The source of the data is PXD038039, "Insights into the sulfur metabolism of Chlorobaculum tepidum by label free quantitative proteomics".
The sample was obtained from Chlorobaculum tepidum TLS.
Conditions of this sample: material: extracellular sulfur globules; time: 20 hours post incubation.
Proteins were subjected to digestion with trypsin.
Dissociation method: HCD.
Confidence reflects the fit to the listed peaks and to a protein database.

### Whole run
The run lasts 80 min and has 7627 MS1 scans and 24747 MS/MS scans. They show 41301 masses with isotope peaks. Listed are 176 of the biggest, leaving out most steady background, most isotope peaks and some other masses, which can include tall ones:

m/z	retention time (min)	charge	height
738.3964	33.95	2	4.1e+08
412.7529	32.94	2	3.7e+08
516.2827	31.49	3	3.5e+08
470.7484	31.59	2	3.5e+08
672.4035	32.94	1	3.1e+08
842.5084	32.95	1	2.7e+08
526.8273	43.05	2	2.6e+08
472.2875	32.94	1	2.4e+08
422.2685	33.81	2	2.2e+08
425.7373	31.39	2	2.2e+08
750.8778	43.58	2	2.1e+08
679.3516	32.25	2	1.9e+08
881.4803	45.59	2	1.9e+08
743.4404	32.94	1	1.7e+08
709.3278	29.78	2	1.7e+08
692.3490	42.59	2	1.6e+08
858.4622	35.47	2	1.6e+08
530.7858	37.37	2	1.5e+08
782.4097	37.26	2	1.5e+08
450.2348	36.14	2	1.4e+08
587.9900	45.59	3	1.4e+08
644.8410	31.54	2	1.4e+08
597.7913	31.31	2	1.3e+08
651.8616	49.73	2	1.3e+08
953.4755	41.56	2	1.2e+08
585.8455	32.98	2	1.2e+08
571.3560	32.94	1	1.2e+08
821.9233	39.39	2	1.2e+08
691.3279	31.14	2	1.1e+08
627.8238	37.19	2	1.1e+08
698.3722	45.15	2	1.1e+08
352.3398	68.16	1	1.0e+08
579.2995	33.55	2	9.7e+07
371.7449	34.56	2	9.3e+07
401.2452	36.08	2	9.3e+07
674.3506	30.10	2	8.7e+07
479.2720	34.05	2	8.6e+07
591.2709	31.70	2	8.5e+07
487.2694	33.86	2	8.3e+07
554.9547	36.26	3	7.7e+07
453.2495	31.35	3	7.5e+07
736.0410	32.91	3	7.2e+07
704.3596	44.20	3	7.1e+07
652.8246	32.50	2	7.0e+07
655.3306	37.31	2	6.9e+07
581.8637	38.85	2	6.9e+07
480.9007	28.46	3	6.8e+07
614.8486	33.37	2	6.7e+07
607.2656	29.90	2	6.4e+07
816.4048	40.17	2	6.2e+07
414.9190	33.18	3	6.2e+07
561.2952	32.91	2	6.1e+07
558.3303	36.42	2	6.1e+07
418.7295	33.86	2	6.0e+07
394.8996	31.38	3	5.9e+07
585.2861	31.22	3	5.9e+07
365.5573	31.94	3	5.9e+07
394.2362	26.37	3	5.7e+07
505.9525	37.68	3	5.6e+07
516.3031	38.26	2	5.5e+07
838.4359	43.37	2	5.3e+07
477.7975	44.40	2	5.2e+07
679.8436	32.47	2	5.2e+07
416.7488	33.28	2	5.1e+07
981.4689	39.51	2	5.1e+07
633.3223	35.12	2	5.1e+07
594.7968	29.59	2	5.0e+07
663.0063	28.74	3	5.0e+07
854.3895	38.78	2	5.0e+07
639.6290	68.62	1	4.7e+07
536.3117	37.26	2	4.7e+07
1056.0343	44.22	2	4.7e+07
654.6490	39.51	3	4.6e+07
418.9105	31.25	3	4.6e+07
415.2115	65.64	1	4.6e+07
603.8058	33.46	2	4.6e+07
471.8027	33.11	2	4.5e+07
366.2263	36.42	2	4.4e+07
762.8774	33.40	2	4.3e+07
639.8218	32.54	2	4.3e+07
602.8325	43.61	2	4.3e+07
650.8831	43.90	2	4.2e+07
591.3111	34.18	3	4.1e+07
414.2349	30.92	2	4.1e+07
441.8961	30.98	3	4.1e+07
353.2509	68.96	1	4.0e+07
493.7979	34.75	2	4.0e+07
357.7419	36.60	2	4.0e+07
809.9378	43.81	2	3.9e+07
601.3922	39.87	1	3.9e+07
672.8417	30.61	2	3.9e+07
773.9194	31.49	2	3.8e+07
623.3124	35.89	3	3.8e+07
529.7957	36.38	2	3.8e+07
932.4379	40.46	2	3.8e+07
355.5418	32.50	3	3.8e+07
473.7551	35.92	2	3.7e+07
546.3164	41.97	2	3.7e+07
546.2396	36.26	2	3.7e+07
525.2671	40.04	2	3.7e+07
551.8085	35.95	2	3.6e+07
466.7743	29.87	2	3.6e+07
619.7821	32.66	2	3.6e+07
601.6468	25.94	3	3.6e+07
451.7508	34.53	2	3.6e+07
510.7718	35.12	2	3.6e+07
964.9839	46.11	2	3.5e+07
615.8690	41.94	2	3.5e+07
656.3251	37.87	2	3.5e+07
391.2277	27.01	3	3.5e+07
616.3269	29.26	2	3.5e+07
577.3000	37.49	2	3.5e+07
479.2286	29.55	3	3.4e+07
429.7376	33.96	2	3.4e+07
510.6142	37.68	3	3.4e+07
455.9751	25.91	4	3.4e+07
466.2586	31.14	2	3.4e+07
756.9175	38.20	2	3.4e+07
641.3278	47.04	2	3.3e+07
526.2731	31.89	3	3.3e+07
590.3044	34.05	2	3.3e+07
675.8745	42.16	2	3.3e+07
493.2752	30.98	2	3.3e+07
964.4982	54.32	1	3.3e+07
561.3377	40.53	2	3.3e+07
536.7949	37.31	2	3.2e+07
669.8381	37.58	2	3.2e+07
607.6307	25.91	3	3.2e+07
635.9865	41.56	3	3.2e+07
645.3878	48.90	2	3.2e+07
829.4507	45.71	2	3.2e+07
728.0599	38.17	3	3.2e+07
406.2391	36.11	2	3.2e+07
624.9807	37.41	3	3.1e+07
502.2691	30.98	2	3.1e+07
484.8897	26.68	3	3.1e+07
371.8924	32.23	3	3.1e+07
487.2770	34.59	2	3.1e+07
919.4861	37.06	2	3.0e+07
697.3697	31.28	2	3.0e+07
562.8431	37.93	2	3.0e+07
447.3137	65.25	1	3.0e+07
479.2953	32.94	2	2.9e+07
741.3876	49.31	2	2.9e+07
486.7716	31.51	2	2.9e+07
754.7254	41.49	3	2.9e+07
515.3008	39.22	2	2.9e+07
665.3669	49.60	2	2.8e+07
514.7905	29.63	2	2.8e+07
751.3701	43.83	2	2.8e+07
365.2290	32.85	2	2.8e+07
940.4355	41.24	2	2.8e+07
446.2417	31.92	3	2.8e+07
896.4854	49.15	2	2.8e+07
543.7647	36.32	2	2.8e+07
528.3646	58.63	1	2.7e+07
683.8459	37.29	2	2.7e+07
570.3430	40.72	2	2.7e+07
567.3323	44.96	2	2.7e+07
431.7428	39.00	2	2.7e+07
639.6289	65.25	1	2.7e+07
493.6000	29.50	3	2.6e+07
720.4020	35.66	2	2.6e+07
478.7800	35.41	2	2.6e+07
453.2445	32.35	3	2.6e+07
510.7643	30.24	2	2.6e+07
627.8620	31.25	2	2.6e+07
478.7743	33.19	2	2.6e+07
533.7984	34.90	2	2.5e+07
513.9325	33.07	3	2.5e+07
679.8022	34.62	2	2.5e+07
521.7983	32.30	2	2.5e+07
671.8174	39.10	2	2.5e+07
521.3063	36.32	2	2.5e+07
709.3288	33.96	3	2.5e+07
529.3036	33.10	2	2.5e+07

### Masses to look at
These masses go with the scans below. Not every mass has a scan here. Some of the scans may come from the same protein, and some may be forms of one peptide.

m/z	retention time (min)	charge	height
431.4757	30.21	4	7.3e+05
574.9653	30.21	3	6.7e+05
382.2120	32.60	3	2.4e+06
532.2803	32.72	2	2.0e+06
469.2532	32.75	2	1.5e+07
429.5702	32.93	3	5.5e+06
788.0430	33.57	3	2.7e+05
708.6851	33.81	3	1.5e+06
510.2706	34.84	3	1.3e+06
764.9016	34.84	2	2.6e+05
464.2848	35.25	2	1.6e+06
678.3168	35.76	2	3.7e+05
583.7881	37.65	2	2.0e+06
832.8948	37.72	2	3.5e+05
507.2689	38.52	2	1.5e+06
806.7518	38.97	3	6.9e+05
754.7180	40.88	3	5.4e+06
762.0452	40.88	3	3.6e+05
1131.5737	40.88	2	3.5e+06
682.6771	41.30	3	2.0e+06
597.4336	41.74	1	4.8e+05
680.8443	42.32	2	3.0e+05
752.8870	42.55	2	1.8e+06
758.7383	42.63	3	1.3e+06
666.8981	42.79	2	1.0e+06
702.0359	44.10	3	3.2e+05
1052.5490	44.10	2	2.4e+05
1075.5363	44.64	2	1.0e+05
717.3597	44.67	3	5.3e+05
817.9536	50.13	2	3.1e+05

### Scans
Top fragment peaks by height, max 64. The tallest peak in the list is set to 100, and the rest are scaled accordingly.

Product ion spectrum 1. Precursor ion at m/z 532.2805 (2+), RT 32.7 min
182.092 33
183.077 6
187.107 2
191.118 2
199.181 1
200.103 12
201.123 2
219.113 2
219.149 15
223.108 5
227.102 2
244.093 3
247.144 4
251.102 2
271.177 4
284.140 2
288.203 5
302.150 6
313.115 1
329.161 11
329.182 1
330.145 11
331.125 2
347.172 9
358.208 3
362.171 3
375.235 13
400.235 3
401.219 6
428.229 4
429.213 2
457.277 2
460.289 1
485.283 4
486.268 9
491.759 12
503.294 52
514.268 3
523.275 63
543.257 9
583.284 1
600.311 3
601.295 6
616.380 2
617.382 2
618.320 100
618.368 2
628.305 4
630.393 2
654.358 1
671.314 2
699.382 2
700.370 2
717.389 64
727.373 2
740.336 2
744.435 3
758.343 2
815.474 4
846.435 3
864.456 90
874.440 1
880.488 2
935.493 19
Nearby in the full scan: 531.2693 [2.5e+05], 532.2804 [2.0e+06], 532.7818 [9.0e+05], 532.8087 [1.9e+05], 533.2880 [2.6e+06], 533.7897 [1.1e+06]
Annotated peaks: 288.20 -> y2, 375.24 -> y3, 503.29 -> y4, 618.32 -> y5, 717.39 -> y6, 864.46 -> y7, 935.49 -> y8, 200.10 -> b2, 347.17 -> b3, 271.18 -> y2-NH3, 358.21 -> y3-NH3, 485.28 -> y4-H2O, 486.27 -> y4-NH3, 600.31 -> y5-H2O, 601.30 -> y5-NH3, 699.38 -> y6-H2O, 182.09 -> b2-H2O, 183.08 -> b2-NH3, 329.16 -> b3-H2O, 330.15 -> b3-NH3, 428.23 -> b4-H2O, 429.21 -> b4-NH3, 543.26 -> b5-H2O, 671.31 -> b6-H2O, 758.34 -> b7-H2O, 523.28 -> precursor-H2O 2+, 191.12 -> internal AF-CO, 201.12 -> internal SL, 219.11 -> internal AF, 219.15 -> internal FV-CO, 244.09 -> internal DQ, 247.14 -> internal FV, 313.12 -> internal DQS-H2O, 329.18 -> internal QSL, 331.13 -> internal DQS, 362.17 -> internal FVD
Best hit: QAFVDQSLR
Certainty: firm, 99%
Lower-ranked matches: nothing close
From: Threonine synthase (thrC, Q8KAW6)

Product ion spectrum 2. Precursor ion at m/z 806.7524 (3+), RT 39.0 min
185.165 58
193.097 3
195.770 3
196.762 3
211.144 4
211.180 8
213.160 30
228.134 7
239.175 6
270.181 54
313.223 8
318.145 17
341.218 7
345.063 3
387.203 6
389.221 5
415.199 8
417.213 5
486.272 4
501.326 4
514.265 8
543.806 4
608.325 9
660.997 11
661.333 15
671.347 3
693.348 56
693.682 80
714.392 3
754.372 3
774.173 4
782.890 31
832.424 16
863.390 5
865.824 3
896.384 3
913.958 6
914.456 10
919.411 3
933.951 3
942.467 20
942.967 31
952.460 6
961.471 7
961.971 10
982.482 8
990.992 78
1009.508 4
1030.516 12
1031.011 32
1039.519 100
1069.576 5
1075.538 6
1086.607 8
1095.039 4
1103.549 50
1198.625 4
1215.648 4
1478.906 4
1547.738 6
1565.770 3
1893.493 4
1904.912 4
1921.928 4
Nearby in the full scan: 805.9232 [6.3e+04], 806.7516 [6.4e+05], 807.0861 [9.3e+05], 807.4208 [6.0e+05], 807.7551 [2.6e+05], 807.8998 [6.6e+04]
Annotated peaks: 501.33 -> y4, 1086.61 -> y10, 543.81 -> y10 2+, 1215.65 -> y11, 608.33 -> y11 2+, 754.37 -> y13 2+, 782.89 -> y14 2+, 832.42 -> y15 2+, 913.96 -> y16 2+, 942.47 -> y17 2+, 990.99 -> y18 2+, 1039.52 -> y19 2+, 1103.55 -> y21 2+, 213.16 -> b2, 270.18 -> b3, 341.22 -> b4, 714.39 -> y6-NH3, 1069.58 -> y10-NH3, 1198.63 -> y11-NH3, 1547.74 -> y14-NH3, 933.95 -> y17-NH3 2+, 982.48 -> y18-NH3 2+, 1030.52 -> y19-H2O 2+, 1031.01 -> y19-NH3 2+, 1095.04 -> y21-NH3 2+, 185.17 -> a2, 313.22 -> a4, 228.13 -> internal VGA, 318.15 -> internal PGY, 415.20 -> internal PPGY, 417.21 -> internal PGYV, 514.27 -> internal PPGYV, 914.46 -> y16 2+ M+1, 942.97 -> y17 2+ M+1
Best hit: LVGAPPGYVGYEEGGQLTEAVRR
Certainty: firm, 99%
Lower-ranked matches: nothing close
From: Probable chaperone protein ClpB 1 (clpB1, Q8KG79)

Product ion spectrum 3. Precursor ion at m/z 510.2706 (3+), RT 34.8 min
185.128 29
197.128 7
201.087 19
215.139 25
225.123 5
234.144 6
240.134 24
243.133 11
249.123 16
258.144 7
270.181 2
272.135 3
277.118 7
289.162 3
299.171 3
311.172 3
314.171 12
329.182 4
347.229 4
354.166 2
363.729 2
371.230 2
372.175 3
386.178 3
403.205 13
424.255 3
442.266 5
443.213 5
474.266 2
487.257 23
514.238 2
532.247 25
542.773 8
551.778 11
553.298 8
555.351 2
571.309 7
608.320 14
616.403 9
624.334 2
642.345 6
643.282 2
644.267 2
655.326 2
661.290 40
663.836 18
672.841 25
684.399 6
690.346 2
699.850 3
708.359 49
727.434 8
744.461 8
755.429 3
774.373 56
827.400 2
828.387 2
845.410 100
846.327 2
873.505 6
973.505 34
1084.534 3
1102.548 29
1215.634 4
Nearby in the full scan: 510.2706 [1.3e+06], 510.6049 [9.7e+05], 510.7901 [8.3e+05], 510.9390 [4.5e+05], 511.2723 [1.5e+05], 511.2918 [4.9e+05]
Annotated peaks: 289.16 -> y2, 403.21 -> y3, 532.25 -> y4, 661.29 -> y5, 774.37 -> y6, 845.41 -> y7, 973.51 -> y8, 487.26 -> y8 2+, 1102.55 -> y9, 551.78 -> y9 2+, 1215.63 -> y10, 608.32 -> y10 2+, 672.84 -> y11 2+, 708.36 -> y12 2+, 185.13 -> b2, 314.17 -> b3, 684.40 -> b6, 755.43 -> b7, 272.14 -> y2-NH3, 386.18 -> y3-NH3, 514.24 -> y4-H2O, 643.28 -> y5-H2O, 644.27 -> y5-NH3, 827.40 -> y7-H2O, 828.39 -> y7-NH3, 1084.53 -> y9-H2O, 542.77 -> y9-H2O 2+, 663.84 -> y11-H2O 2+, 699.85 -> y12-NH3 2+, 727.43 -> a7, 201.09 -> internal AE, 215.14 -> internal EI-CO, 225.12 -> internal EI-H2O, 240.13 -> internal EK-H2O, 243.13 -> internal EI, 258.14 -> internal EK, 311.17 -> internal EKA-H2O, 329.18 -> internal EKA, 354.17 -> internal EIE-H2O, 371.23 -> internal IEK, 372.18 -> internal EIE, 442.27 -> internal IEKA, 443.21 -> internal AEIE
Best hit: IAEIEKALEENNR
Certainty: firm, 99%
Lower-ranked matches: nothing close
From: Probable chaperone protein ClpB 1 (clpB1, Q8KG79)

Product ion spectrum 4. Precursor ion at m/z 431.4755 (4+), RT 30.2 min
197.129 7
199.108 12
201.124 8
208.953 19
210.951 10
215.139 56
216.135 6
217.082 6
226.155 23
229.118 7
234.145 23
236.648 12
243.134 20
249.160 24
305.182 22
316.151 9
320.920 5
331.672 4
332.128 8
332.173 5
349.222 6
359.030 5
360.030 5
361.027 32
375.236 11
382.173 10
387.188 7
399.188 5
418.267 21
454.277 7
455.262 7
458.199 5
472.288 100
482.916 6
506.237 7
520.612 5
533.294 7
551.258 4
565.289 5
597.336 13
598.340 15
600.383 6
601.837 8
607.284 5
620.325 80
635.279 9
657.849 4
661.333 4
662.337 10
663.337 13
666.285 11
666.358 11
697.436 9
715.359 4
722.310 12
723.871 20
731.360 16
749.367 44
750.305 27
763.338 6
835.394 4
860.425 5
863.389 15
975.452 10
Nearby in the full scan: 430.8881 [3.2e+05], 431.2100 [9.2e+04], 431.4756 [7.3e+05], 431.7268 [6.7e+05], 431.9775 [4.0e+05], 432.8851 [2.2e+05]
Annotated peaks: 375.24 -> y3, 472.29 -> y4, 236.65 -> y4 2+, 600.38 -> y5, 697.44 -> y6, 349.22 -> y6 2+, 601.84 -> y10 2+, 666.36 -> y11 2+, 723.87 -> y12 2+, 482.92 -> y12 3+, 520.61 -> y13 3+, 454.28 -> y4-H2O, 455.26 -> y4-NH3, 657.85 -> y11-NH3 2+, 715.36 -> y12-NH3 2+, 249.16 -> a2, 458.20 -> internal DEGR, 506.24 -> internal EGRY
Best hit: YLDEGRYEPKPTVR
Certainty: firm, 99%
Lower-ranked matches: nothing close
From: Threonine synthase (thrC, Q8KAW6)

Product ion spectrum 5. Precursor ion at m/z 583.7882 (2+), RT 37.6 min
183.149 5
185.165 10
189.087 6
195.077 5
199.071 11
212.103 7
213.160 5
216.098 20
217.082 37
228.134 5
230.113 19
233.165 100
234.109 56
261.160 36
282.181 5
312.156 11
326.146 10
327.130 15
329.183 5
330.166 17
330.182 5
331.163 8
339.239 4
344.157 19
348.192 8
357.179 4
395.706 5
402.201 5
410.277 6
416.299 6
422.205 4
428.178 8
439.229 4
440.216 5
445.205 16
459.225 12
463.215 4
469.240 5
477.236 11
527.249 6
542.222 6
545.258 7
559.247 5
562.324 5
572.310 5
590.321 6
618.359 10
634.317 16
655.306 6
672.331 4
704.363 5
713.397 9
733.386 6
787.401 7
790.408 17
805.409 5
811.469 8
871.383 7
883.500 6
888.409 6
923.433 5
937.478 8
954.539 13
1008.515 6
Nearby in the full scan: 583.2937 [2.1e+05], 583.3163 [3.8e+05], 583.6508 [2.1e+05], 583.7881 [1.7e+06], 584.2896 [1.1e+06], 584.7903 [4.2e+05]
Annotated peaks: 234.11 -> y2, 463.22 -> y4, 261.16 -> b2, 348.19 -> b3, 477.24 -> b4, 590.32 -> b5, 704.36 -> b6, 805.41 -> b7, 216.10 -> y2-H2O, 217.08 -> y2-NH3, 344.16 -> y3-H2O, 445.21 -> y4-H2O, 559.25 -> y5-H2O, 672.33 -> y6-H2O, 888.41 -> y8-H2O, 330.18 -> b3-H2O, 459.23 -> b4-H2O, 572.31 -> b5-H2O, 787.40 -> b7-H2O, 233.17 -> a2, 562.32 -> a5, 212.10 -> internal TQ-H2O, 228.13 -> internal LN, 230.11 -> internal TQ, 312.16 -> internal LSE-H2O, 329.18 -> internal LNT, 330.17 -> internal LSE, 331.16 -> internal TQT, 357.18 -> internal ELN
Best hit: FLSELNTQTN
Certainty: firm, 99%
Lower-ranked matches: nothing close
From: Threonine synthase (thrC, Q8KAW6)

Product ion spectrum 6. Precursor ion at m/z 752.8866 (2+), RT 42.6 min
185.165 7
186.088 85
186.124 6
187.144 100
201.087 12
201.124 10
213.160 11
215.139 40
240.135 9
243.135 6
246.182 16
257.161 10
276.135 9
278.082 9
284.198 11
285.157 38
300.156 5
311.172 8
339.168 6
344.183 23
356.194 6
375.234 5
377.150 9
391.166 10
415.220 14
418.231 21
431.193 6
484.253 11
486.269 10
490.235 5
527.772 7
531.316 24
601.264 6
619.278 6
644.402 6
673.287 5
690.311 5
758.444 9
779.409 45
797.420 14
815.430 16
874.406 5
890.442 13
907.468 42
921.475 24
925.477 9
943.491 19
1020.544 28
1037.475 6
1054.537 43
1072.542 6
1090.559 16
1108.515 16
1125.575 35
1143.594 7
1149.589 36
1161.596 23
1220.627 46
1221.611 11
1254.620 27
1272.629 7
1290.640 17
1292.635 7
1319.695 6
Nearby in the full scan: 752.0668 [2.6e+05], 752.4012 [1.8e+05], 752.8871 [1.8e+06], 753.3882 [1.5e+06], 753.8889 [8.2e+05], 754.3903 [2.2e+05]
Annotated peaks: 246.18 -> y2, 418.23 -> y4, 531.32 -> y5, 644.40 -> y6, 758.44 -> y7, 921.48 -> y8, 1020.54 -> y9, 1149.59 -> y10, 1220.63 -> y11, 1319.70 -> y12, 186.09 -> b2, 285.16 -> b3, 356.19 -> b4, 344.18 -> y3-NH3, 339.17 -> b4-NH3, 257.16 -> a3, 284.20 -> internal IIG, 300.16 -> internal VAE, 377.15 -> internal VM[Dioxidation]N, 391.17 -> internal M[Dioxidation]NI, 490.24 -> internal VM[Dioxidation]NI
Best hit: ANVAEVM[Dioxidation]NIIGDVK
Certainty: good, 90%
Lower-ranked matches: nothing close
From: Ribose-phosphate pyrophosphokinase (prs, Q8KCQ2)

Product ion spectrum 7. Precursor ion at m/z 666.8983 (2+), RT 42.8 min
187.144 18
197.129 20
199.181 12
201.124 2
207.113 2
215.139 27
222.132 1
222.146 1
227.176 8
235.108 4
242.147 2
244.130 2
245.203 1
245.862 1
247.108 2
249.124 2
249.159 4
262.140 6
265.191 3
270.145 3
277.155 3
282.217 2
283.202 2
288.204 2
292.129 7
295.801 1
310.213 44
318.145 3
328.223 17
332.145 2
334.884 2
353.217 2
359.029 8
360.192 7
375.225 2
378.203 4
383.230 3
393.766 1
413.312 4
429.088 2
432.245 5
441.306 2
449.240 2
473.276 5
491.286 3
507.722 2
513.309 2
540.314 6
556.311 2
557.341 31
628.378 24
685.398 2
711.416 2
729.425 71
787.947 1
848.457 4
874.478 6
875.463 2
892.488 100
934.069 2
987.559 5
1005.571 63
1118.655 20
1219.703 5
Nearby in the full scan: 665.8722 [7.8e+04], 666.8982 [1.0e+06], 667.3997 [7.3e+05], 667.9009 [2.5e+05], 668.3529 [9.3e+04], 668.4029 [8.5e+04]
Annotated peaks: 288.20 -> y2, 557.34 -> y5, 628.38 -> y6, 729.43 -> y7, 892.49 -> y8, 1005.57 -> y9, 1118.66 -> y10, 1219.70 -> y11, 215.14 -> b2, 328.22 -> b3, 441.31 -> b4, 540.31 -> y5-NH3, 711.42 -> y7-H2O, 874.48 -> y8-H2O, 875.46 -> y8-NH3, 987.56 -> y9-H2O, 197.13 -> b2-H2O, 310.21 -> b3-H2O, 187.14 -> a2, 413.31 -> a4, 199.18 -> internal IL-CO, 227.18 -> internal IL, 249.16 -> internal LY-CO, 270.15 -> internal TAP, 277.16 -> internal LY, 360.19 -> internal LYT-H2O, 378.20 -> internal LYT, 383.23 -> internal PTAI, 449.24 -> internal LYTA, 491.29 -> internal TILY
Best hit: ITILYTAPTAIR
Certainty: firm, 99%
Lower-ranked matches: nothing close
From: Acetyl-coenzyme A synthetase (acsA, Q8KBY0)

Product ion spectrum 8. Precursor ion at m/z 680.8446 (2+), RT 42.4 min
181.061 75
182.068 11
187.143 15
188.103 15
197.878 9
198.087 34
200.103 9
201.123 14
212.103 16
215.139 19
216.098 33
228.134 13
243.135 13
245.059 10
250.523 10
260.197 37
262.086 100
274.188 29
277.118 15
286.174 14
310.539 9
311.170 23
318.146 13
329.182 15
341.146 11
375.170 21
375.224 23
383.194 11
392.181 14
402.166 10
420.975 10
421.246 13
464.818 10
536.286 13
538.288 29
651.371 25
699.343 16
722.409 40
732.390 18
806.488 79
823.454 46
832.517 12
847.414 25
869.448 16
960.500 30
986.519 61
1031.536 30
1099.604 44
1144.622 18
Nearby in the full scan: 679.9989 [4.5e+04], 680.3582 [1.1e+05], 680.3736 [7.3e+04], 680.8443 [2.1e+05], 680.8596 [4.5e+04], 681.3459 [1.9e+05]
Annotated peaks: 260.20 -> y2, 375.22 -> y3, 538.29 -> y4, 651.37 -> y5, 722.41 -> y6, 823.45 -> y7, 986.52 -> y8, 1099.60 -> y9, 262.09 -> b2, 375.17 -> b3, 198.09 -> b2-CH4SO, 245.06 -> b2-NH3, 311.17 -> b3-CH4SO, 286.17 -> internal TAL, 392.18 -> internal LYD
Best hit: NM[Oxidation]LYTALYDIK
Certainty: firm, 99%
Lower-ranked matches: nothing close
From: 1-deoxy-D-xylulose-5-phosphate synthase (dxs, Q8KFI9)
Apparently also in the isolation window: NTLALDLTEDVR (2+), giving 216.10 -> b2, 274.19 -> y2, 329.18 -> b3, 732.39 -> y6, 847.41 -> y7, 960.50 -> y8, 1031.54 -> y9, 1144.62 -> y10

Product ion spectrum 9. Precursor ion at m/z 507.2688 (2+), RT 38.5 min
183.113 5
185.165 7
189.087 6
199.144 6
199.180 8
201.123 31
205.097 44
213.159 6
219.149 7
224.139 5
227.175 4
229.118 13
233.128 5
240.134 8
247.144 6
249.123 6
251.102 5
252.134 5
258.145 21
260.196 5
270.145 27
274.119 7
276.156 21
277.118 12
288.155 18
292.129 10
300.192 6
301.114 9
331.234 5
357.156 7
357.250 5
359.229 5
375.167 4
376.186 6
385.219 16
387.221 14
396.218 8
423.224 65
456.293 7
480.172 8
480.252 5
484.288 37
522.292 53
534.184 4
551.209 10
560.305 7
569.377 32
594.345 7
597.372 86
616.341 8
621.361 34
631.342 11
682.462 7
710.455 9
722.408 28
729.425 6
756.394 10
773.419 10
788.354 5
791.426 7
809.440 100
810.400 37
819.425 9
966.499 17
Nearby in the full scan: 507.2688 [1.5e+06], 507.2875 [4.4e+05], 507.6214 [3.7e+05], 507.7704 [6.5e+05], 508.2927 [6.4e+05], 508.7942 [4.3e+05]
Annotated peaks: 276.16 -> y2, 423.22 -> y3, 522.29 -> y4, 621.36 -> y5, 722.41 -> y6, 809.44 -> y7, 205.10 -> b2, 292.13 -> b3, 258.15 -> y2-H2O, 791.43 -> y7-H2O, 396.22 -> y7-H2O 2+, 274.12 -> b3-H2O, 375.17 -> b4-H2O, 183.11 -> internal TV-H2O, 189.09 -> internal ST, 199.14 -> internal VV, 201.12 -> internal TV, 219.15 -> internal VF-CO, 247.14 -> internal VF, 249.12 -> internal FE-CO, 270.15 -> internal STV-H2O, 277.12 -> internal FE, 288.16 -> internal STV, 300.19 -> internal TVV, 376.19 -> internal VFE, 387.22 -> internal STVV
Best hit: GFSTVVFEK
Certainty: firm, 99%
Lower-ranked matches: nothing close
From: Carotenoid isomerase, putative (CT0649, Q8KEN7)

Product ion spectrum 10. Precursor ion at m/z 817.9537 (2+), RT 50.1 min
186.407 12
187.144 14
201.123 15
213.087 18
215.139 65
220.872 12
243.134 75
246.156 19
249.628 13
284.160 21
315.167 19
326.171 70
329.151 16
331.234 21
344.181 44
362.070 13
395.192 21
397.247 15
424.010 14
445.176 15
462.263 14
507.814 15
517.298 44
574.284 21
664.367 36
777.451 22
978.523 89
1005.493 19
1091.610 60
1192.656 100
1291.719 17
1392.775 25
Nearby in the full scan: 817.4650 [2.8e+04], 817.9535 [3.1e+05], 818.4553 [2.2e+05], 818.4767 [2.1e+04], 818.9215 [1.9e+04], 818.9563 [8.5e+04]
Annotated peaks: 331.23 -> y3, 517.30 -> y5, 664.37 -> y6, 777.45 -> y7, 978.52 -> y9, 1091.61 -> y10, 1192.66 -> y11, 1291.72 -> y12, 1392.78 -> y13, 243.13 -> b2, 344.18 -> b3, 326.17 -> b3-H2O, 215.14 -> a2, 201.12 -> internal TV, 315.17 -> internal ISN
Best hit: IETVTISNLFGEAIK
Certainty: firm, 99%
Lower-ranked matches: nothing close
From: Ribose-phosphate pyrophosphokinase (prs, Q8KCQ2)

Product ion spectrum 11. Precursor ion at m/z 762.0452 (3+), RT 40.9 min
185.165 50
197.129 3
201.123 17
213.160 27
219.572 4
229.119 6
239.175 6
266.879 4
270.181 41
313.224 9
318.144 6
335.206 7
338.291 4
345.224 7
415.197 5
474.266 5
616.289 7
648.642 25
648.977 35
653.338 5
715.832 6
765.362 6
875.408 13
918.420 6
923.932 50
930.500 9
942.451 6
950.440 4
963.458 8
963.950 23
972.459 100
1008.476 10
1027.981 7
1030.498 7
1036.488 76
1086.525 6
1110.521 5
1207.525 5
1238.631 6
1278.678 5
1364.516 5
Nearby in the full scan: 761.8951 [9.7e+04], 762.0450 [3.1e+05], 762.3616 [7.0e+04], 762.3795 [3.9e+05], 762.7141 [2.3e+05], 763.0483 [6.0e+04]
Annotated peaks: 345.22 -> y3, 474.27 -> y4, 930.50 -> y9, 715.83 -> y13 2+, 765.36 -> y14 2+, 875.41 -> y16 2+, 923.93 -> y17 2+, 972.46 -> y18 2+, 1036.49 -> y20 2+, 213.16 -> b2, 270.18 -> b3, 963.46 -> y18-H2O 2+, 963.95 -> y18-NH3 2+, 1027.98 -> y20-NH3 2+, 185.17 -> a2, 318.14 -> internal PGY, 415.20 -> internal PPGY
Best hit: LVGAPPGYVGYEEGGQLTEAVR with a sodium ion in place of a proton (+21.982 Da); the site is not settled
Certainty: tentative, 40%
Lower-ranked matches: nothing close
From: Probable chaperone protein ClpB 1 (clpB1, Q8KG79), if the peptide is right

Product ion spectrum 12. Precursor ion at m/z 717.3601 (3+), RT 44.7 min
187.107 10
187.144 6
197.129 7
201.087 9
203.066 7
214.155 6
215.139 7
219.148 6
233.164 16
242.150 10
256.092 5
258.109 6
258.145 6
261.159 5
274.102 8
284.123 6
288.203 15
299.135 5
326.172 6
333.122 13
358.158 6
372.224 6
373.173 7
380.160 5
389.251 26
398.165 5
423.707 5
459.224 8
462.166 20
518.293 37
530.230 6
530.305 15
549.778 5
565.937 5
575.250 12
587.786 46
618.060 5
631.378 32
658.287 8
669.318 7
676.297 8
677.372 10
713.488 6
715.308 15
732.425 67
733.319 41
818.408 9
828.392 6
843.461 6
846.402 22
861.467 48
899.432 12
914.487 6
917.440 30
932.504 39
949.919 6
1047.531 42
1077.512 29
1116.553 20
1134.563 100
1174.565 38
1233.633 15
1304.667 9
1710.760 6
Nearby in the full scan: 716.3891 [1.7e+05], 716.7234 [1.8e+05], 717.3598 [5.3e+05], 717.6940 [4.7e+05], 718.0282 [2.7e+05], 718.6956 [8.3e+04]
Annotated peaks: 288.20 -> y2, 389.25 -> y3, 518.29 -> y4, 631.38 -> y5, 732.43 -> y6, 861.47 -> y7, 932.50 -> y8, 1047.53 -> y9, 1134.56 -> y10, 1233.63 -> y11, 1304.67 -> y12, 333.12 -> b3, 462.17 -> b4, 575.25 -> b5, 676.30 -> b6, 733.32 -> b7, 846.40 -> b8, 917.44 -> b9, 372.22 -> y3-NH3, 843.46 -> y7-H2O, 914.49 -> y8-H2O, 1116.55 -> y10-H2O, 398.17 -> b4-CH4SO, 658.29 -> b6-H2O, 669.32 -> b7-CH4SO, 715.31 -> b7-H2O, 828.39 -> b8-H2O, 899.43 -> b9-H2O, 818.41 -> a8, 187.11 -> internal VS, 187.14 -> internal IT-CO, 197.13 -> internal IT-H2O, 201.09 -> internal AE, 203.07 -> internal SD, 215.14 -> internal IT, 242.15 -> internal GIA, 256.09 -> internal SDA-H2O, 258.11 -> internal QE, 258.15 -> internal AVS, 274.10 -> internal SDA, 373.17 -> internal AVSD
Best hit: M[Oxidation]GQEITGIAVSDAETLETIR
Certainty: firm, 99%
Lower-ranked matches: nothing close
From: Threonine synthase (thrC, Q8KAW6)

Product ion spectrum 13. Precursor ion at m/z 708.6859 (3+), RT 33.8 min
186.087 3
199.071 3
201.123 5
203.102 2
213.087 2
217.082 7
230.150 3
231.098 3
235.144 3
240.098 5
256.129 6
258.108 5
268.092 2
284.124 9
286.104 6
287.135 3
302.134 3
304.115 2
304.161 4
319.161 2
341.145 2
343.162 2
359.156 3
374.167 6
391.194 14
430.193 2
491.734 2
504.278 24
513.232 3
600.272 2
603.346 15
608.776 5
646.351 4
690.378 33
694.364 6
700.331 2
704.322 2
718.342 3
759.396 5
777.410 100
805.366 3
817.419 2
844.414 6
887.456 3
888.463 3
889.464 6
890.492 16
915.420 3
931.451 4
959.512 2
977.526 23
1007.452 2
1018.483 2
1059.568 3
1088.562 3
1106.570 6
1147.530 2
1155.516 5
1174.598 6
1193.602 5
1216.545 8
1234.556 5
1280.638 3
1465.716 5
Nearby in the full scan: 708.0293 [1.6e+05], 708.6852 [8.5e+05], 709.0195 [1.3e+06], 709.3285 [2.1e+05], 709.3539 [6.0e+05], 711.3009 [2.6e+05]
Annotated peaks: 304.16 -> y2, 391.19 -> y3, 504.28 -> y4, 603.35 -> y5, 690.38 -> y6, 777.41 -> y7, 890.49 -> y8, 977.53 -> y9, 1106.57 -> y10, 1193.60 -> y11, 1280.64 -> y12, 1465.72 -> y14, 302.13 -> b3, 430.19 -> b4, 844.41 -> b8, 931.45 -> b9, 1018.48 -> b10, 1147.53 -> b11, 1234.56 -> b12, 287.14 -> y2-NH3, 374.17 -> y3-NH3, 759.40 -> y7-H2O, 959.51 -> y9-H2O, 1088.56 -> y10-H2O, 284.12 -> b3-H2O, 513.23 -> b5-H2O, 1216.55 -> b12-H2O, 608.78 -> b12-H2O 2+, 186.09 -> internal GQ, 199.07 -> internal SE-H2O, 201.12 -> internal SI, 203.10 -> internal TE-CO, 213.09 -> internal TE-H2O, 217.08 -> internal SE, 230.15 -> internal TK, 231.10 -> internal TE, 240.10 -> internal EQ-H2O, 258.11 -> internal EQ, 286.10 -> internal SSE-H2O, 304.12 -> internal SSE, 341.15 -> internal TEQ-H2O, 359.16 -> internal TEQ
Best hit: ATEQTKGQSSESISSVLSER
Certainty: firm, 99%
Lower-ranked matches: nothing close
From: Acetyl-coenzyme A synthetase (acsA, Q8KBY0)

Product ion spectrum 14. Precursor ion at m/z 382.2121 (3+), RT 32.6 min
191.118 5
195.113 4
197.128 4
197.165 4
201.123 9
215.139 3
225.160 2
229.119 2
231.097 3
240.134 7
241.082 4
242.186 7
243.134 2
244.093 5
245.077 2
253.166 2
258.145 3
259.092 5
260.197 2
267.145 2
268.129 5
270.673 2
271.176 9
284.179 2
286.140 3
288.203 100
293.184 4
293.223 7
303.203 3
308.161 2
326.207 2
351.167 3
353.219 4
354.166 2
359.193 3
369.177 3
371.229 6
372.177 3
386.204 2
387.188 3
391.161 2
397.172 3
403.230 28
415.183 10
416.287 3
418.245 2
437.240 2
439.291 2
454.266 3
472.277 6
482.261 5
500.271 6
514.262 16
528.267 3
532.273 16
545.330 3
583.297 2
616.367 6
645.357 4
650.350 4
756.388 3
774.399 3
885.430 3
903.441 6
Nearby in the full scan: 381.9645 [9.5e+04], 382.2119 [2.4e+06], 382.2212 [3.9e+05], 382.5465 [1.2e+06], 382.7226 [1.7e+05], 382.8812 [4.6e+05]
Annotated peaks: 288.20 -> y2, 403.23 -> y3, 532.27 -> y4, 645.36 -> y5, 774.40 -> y6, 903.44 -> y7, 242.19 -> b2, 371.23 -> b3, 500.27 -> b4, 271.18 -> y2-NH3, 386.20 -> y3-NH3, 514.26 -> y4-H2O, 756.39 -> y6-H2O, 885.43 -> y7-H2O, 225.16 -> b2-NH3, 353.22 -> b3-H2O, 482.26 -> b4-H2O, 472.28 -> a4, 201.12 -> internal DL-CO, 215.14 -> internal EL-CO, 229.12 -> internal DL, 231.10 -> internal EE-CO, 240.13 -> internal KE-H2O, 241.08 -> internal EE-H2O, 243.13 -> internal EL, 245.08 -> internal ED, 258.15 -> internal KE, 259.09 -> internal EE, 354.17 -> internal EEL-H2O, 369.18 -> internal KEE-H2O, 372.18 -> internal EEL, 387.19 -> internal KEE
Best hit: LKEELEDLR
Certainty: firm, 99%
Lower-ranked matches: nothing close
From: Probable chaperone protein ClpB 1 (clpB1, Q8KG79)

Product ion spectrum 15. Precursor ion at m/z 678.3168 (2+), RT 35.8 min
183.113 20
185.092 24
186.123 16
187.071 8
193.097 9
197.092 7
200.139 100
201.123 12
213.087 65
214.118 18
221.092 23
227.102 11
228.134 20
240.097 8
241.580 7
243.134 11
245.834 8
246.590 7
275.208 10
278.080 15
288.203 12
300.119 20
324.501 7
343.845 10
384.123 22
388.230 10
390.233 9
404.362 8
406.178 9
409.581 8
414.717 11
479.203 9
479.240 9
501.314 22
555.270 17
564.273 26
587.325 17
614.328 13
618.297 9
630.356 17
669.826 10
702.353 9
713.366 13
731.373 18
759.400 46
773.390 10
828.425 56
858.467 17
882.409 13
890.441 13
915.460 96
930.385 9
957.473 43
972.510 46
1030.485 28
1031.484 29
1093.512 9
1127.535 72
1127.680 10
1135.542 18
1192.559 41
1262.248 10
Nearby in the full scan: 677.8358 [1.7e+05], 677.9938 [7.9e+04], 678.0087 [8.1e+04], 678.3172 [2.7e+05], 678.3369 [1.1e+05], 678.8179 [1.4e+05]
Annotated peaks: no assignments
Best hit: none found

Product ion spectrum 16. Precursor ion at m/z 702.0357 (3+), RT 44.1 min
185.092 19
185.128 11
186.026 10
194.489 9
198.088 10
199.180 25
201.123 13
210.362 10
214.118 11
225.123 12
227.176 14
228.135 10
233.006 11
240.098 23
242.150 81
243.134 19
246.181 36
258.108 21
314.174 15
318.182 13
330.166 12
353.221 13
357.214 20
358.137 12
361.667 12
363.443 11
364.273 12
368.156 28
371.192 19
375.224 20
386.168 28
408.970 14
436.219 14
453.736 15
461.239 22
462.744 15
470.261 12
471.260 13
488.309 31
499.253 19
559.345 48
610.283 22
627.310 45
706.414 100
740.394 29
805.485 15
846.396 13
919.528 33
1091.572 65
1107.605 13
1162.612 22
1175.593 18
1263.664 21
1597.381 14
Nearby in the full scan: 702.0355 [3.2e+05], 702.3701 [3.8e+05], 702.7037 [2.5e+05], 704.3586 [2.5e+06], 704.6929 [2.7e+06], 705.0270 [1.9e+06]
Annotated peaks: 246.18 -> y2, 375.22 -> y3, 488.31 -> y4, 559.35 -> y5, 706.41 -> y6, 805.49 -> y7, 919.53 -> y8, 1091.57 -> y10, 1162.61 -> y11, 1263.66 -> y12, 242.15 -> b2, 371.19 -> b3, 499.25 -> b4, 627.31 -> b5, 740.39 -> b6, 357.21 -> y3-H2O, 225.12 -> b2-NH3, 610.28 -> b5-NH3, 471.26 -> a4, 185.13 -> internal AL, 214.12 -> internal NV, 240.10 -> internal QE-H2O, 243.13 -> internal LE, 258.11 -> internal QE, 314.17 -> internal ALE, 318.18 -> internal VFA, 358.14 -> internal AGDN, 368.16 -> internal QEQ-H2O, 386.17 -> internal QEQ, 461.24 -> internal FALE
Best hit: LQEQQLTTAGDNVFALEVK
Certainty: firm, 99%
Lower-ranked matches: nothing close
From: Threonine synthase (thrC, Q8KAW6)

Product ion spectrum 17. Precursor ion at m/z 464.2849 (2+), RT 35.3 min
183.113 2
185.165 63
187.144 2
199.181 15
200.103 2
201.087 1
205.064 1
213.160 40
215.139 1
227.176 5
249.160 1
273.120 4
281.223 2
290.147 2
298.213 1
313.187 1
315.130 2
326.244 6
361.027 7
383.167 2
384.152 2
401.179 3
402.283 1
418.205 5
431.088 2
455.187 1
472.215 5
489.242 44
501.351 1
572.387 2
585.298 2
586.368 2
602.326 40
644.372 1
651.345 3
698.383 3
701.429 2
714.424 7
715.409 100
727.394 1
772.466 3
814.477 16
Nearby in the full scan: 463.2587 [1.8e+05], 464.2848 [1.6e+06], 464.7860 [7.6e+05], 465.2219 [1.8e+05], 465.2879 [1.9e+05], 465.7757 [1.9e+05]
Annotated peaks: 290.15 -> y2, 418.21 -> y3, 489.24 -> y4, 602.33 -> y5, 715.41 -> y6, 814.48 -> y7, 213.16 -> b2, 326.24 -> b3, 273.12 -> y2-NH3, 401.18 -> y3-NH3, 472.22 -> y4-NH3, 585.30 -> y5-NH3, 698.38 -> y6-NH3, 185.17 -> a2, 199.18 -> internal LI-CO, 200.10 -> internal AQ, 227.18 -> internal LI, 298.21 -> internal LIA, 313.19 -> internal IAQ, 315.13 -> internal AQD
Best hit: IVLIAQDR
Certainty: firm, 99%
Lower-ranked matches: nothing close
From: UDP-N-acetylglucosamine 2-epimerase, putative (CT2095, Q8KAR1)

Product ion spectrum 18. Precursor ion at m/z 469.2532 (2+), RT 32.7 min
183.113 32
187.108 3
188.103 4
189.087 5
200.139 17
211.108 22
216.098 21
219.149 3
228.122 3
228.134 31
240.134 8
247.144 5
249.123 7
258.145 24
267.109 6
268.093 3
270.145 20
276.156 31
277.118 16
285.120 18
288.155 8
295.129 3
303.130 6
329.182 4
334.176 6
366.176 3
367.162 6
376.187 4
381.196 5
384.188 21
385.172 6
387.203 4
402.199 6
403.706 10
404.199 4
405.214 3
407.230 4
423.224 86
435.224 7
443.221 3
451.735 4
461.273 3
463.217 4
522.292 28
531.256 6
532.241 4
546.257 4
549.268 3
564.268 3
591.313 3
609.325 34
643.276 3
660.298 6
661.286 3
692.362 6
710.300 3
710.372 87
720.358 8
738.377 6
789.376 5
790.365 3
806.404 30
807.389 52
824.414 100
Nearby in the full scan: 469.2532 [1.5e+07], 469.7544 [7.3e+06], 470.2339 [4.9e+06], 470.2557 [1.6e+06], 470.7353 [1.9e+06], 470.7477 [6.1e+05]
Annotated peaks: 276.16 -> y2, 423.22 -> y3, 522.29 -> y4, 609.33 -> y5, 710.37 -> y6, 824.41 -> y7, 228.13 -> b2, 329.18 -> b3, 258.15 -> y2-H2O, 405.21 -> y3-H2O, 591.31 -> y5-H2O, 692.36 -> y6-H2O, 806.40 -> y7-H2O, 807.39 -> y7-NH3, 403.71 -> y7-H2O 2+, 404.20 -> y7-NH3 2+, 211.11 -> b2-NH3, 200.14 -> a2, 187.11 -> internal SV, 188.10 -> internal NT-CO, 189.09 -> internal TS, 216.10 -> internal NT, 219.15 -> internal VF-CO, 247.14 -> internal VF, 249.12 -> internal FE-CO, 270.15 -> internal TSV-H2O, 277.12 -> internal FE, 285.12 -> internal NTS-H2O, 288.16 -> internal TSV, 303.13 -> internal NTS, 334.18 -> internal SVF, 376.19 -> internal VFE, 402.20 -> internal NTSV, 435.22 -> internal TSVF, 463.22 -> internal SVFE
Best hit: INTSVFEK
Certainty: firm, 99%
Lower-ranked matches: nothing close
From: Ribose-phosphate pyrophosphokinase (prs, Q8KCQ2)

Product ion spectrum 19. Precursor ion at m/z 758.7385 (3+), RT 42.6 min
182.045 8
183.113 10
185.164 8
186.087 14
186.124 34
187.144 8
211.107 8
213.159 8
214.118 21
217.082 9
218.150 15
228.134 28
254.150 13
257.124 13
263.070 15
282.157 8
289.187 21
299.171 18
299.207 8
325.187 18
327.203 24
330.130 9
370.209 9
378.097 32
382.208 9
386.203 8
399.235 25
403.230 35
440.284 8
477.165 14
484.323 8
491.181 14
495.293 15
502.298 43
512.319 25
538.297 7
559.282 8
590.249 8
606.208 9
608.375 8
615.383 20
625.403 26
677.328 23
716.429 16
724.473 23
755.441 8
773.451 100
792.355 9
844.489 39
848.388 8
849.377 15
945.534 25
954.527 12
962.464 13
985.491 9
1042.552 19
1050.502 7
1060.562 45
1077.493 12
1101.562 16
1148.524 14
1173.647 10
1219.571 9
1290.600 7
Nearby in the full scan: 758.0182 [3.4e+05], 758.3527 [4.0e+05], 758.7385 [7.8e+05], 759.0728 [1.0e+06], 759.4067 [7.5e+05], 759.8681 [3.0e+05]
Annotated peaks: 218.15 -> y2, 289.19 -> y3, 403.23 -> y4, 502.30 -> y5, 615.38 -> y6, 716.43 -> y7, 773.45 -> y8, 844.49 -> y9, 945.53 -> y10, 1060.56 -> y11, 1173.65 -> y12, 186.12 -> b2, 399.24 -> b4, 512.32 -> b5, 625.40 -> b6, 724.47 -> b7, 954.53 -> b9, 1101.56 -> b10, 386.20 -> y4-NH3, 755.44 -> y8-H2O, 1042.55 -> y11-H2O, 282.16 -> b3-H2O, 382.21 -> b4-NH3, 495.29 -> b5-NH3, 608.38 -> b6-NH3, 484.32 -> a5, 185.16 -> internal VL-CO, 186.09 -> internal NA, 213.16 -> internal VL, 214.12 -> internal NV, 217.08 -> internal DT, 257.12 -> internal NAA, 263.07 -> internal DM[Oxidation], 327.20 -> internal NVL, 330.13 -> internal VDD, 378.10 -> internal DDM[Oxidation], 440.28 -> internal NVLL, 477.17 -> internal VDDM[Oxidation], 491.18 -> internal DDM[Oxidation]I
Best hit: GKNVLLVDDM[Oxidation]IDTAGTIVNAAK
Certainty: firm, 99%
Lower-ranked matches: nothing close
From: Ribose-phosphate pyrophosphokinase (prs, Q8KCQ2)

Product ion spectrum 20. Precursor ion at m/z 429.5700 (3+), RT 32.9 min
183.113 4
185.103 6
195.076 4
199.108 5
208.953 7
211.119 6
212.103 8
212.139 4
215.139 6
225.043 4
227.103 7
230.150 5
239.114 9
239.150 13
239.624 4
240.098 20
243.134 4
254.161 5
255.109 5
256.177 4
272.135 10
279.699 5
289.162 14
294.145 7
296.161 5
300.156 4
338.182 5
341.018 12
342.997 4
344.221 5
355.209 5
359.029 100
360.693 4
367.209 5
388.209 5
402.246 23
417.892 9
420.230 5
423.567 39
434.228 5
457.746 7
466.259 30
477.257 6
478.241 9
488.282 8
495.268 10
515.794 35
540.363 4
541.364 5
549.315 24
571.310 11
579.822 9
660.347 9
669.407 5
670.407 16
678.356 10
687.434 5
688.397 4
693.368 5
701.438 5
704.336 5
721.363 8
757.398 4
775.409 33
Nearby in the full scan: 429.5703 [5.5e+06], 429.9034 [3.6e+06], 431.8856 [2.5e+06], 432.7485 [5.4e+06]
Annotated peaks: 289.16 -> y2, 402.25 -> y3, 549.32 -> y4, 678.36 -> y5, 775.41 -> y6, 388.21 -> y6 2+, 466.26 -> y7 2+, 515.79 -> y8 2+, 579.82 -> y9 2+, 272.14 -> y2-NH3, 660.35 -> y5-H2O, 757.40 -> y6-H2O, 457.75 -> y7-NH3 2+, 571.31 -> y9-NH3 2+, 239.11 -> b2-H2O, 240.10 -> b2-NH3, 338.18 -> b3-H2O, 495.27 -> b4-NH3, 721.36 -> b6-NH3, 360.69 -> b6-H2O 2+, 434.23 -> b7-H2O 2+, 423.57 -> precursor-H2O 3+, 199.11 -> internal PE-CO, 227.10 -> internal PE, 254.16 -> internal RP, 256.18 -> internal VR
Best hit: QQVRPEFLNR
Certainty: firm, 99%
Lower-ranked matches: nothing close
From: Probable chaperone protein ClpB 1 (clpB1, Q8KG79)

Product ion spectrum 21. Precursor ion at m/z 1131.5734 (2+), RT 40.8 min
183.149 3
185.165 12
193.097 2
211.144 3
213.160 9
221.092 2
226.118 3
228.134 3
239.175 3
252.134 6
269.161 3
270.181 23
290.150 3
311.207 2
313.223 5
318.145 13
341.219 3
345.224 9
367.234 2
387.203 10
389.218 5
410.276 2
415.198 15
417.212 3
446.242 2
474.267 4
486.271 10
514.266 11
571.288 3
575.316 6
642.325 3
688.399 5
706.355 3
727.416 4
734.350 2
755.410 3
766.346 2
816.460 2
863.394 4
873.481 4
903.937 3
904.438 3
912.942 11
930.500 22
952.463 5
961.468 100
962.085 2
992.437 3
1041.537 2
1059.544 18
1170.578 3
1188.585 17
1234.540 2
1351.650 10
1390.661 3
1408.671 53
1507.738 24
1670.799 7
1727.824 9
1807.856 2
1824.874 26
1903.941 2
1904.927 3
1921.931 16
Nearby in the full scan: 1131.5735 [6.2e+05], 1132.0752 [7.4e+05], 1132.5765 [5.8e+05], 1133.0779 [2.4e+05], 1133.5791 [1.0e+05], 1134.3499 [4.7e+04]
Relative to scan 2, the neutral mass is about 156.10 Da lighter. The peaks in common include scan 2's b2, b3 and b4. Moved by the same mass, divided by the ion's charge: that scan's y4 to 345.22 (y3 here), y10 to 930.50 (y9 here), y11 to 1059.54 (y10 here), y18 2+ to 912.94 (y17 2+ here), y19 2+ to 961.47 (y18 2+ here).
Annotated peaks: 345.22 -> y3, 474.27 -> y4, 575.32 -> y5, 688.40 -> y6, 816.46 -> y7, 873.48 -> y8, 930.50 -> y9, 1059.54 -> y10, 1188.59 -> y11, 1351.65 -> y12, 1408.67 -> y13, 1507.74 -> y14, 1670.80 -> y15, 1727.82 -> y16, 1824.87 -> y17, 912.94 -> y17 2+, 1921.93 -> y18, 961.47 -> y18 2+, 213.16 -> b2, 270.18 -> b3, 341.22 -> b4, 755.41 -> b8, 1041.54 -> y10-H2O, 1170.58 -> y11-H2O, 1390.66 -> y13-H2O, 1807.86 -> y17-NH3, 903.94 -> y17-H2O 2+, 952.46 -> y18-H2O 2+, 185.17 -> a2, 313.22 -> a4, 727.42 -> a8, 193.10 -> internal GY-CO, 221.09 -> internal GY, 226.12 -> internal GAP, 228.13 -> internal VGA, 252.13 -> internal PPG, 318.15 -> internal PGY, 415.20 -> internal PPGY, 417.21 -> internal PGYV, 514.27 -> internal PPGYV, 571.29 -> internal PPGYVG, 904.44 -> y17-H2O 2+ M+1
Best hit: LVGAPPGYVGYEEGGQLTEAVR
Certainty: firm, 99%
Lower-ranked matches: nothing close
From: Probable chaperone protein ClpB 1 (clpB1, Q8KG79)

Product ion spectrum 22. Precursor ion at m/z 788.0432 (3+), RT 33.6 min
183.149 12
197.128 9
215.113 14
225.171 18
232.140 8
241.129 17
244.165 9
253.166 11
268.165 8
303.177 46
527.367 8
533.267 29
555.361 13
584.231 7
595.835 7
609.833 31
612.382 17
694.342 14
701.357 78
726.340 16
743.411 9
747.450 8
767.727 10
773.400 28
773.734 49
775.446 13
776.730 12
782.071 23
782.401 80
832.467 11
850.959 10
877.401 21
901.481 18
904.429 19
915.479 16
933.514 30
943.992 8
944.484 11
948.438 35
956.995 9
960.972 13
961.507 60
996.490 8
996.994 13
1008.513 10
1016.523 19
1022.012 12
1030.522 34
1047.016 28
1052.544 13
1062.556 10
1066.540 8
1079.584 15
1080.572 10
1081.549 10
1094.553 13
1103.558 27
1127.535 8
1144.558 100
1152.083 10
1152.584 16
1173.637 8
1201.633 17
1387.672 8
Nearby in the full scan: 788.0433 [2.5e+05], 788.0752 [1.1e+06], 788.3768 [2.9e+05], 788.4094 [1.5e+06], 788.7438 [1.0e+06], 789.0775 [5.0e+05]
Annotated peaks: 244.17 -> y2, 726.34 -> y12 2+, 1008.51 -> b10, 1387.67 -> y12-CH4SO, 694.34 -> y12-CH4SO 2+, 1022.01 -> y18-H2O 2+, 584.23 -> b6-H2O
Best hit: EATGNEVPLPETM[Oxidation]EEIM[Oxidation]SKPK
Certainty: tentative, 60%
Lower-ranked matches: nothing close
From: Threonine synthase (thrC, Q8KAW6), if the peptide is right
Apparently also in the isolation window: RLTAIGYGETRPVATNETEAGR (3+), giving 232.14 -> y2, 303.18 -> y3, 533.27 -> y5, 555.36 -> b5, 612.38 -> b6, 775.45 -> b7, 832.47 -> b8, 877.40 -> y8, 948.44 -> y9, 961.51 -> b9, 1062.56 -> b10, 1144.56 -> y11

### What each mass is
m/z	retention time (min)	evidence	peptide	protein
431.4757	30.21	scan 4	YLDEGRYEPKPTVR	thrC
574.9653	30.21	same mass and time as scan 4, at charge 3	YLDEGRYEPKPTVR	thrC
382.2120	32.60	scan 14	LKEELEDLR	clpB1
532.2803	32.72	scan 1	QAFVDQSLR	thrC
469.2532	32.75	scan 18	INTSVFEK	prs
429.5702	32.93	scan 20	QQVRPEFLNR	clpB1
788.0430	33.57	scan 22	EATGNEVPLPETM[Oxidation]EEIM[Oxidation]SKPK (uncertain)	thrC, if the peptide is right
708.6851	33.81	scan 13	ATEQTKGQSSESISSVLSER	acsA
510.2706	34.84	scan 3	IAEIEKALEENNR	clpB1
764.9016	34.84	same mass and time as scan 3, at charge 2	IAEIEKALEENNR	clpB1
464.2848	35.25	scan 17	IVLIAQDR	UDP-N-acetylglucosamine 2-epimerase, putative (Q8KAR1)
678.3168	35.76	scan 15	not assigned	-
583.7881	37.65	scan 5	FLSELNTQTN	thrC
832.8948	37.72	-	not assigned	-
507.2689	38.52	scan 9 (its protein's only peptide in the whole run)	GFSTVVFEK	Carotenoid isomerase, putative (Q8KEN7) (rests on one peptide)
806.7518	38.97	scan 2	LVGAPPGYVGYEEGGQLTEAVRR	clpB1
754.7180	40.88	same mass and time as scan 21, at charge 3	LVGAPPGYVGYEEGGQLTEAVR	clpB1
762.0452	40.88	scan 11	LVGAPPGYVGYEEGGQLTEAVR + a sodium ion in place of a proton (+21.982 Da) (site open) (only a guess)	clpB1, if the peptide is right
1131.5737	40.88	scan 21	LVGAPPGYVGYEEGGQLTEAVR	clpB1
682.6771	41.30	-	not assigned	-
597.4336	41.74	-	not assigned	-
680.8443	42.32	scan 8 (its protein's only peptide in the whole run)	NM[Oxidation]LYTALYDIK	dxs (rests on one peptide)
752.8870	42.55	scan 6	ANVAEVM[Dioxidation]NIIGDVK	prs
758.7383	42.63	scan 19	GKNVLLVDDM[Oxidation]IDTAGTIVNAAK	prs
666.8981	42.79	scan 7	ITILYTAPTAIR	acsA
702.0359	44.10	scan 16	LQEQQLTTAGDNVFALEVK	thrC
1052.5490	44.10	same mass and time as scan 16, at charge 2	LQEQQLTTAGDNVFALEVK	thrC
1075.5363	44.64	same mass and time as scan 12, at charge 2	M[Oxidation]GQEITGIAVSDAETLETIR	thrC
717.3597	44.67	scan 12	M[Oxidation]GQEITGIAVSDAETLETIR	thrC
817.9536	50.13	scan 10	IETVTISNLFGEAIK	prs

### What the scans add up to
- Scans 1, 4, 5, 12 and 16: 5 peptides of Threonine synthase (thrC, Q8KAW6). These scans cover residues 167-185, 197-205, 285-298, 326-345 and 432-441 of its 441 residues. Scan 22 may belong here too.
- Scans 2, 3, 14, 20 and 21: 5 peptides of Probable chaperone protein ClpB 1 (clpB1, Q8KG79). These scans cover residues 44-52, 75-87, 219-241 and 327-336 of its 438 residues. Scan 11 may belong here too.
- Scans 6, 10, 18 and 19: 4 peptides of Ribose-phosphate pyrophosphokinase (prs, Q8KCQ2). These scans cover residues 198-233, 260-267 and 284-298 of its 323 residues.
- Scans 7 and 13: 2 peptides of Acetyl-coenzyme A synthetase (acsA, Q8KBY0). These scans cover residues 2-21 and 363-374 of its 659 residues.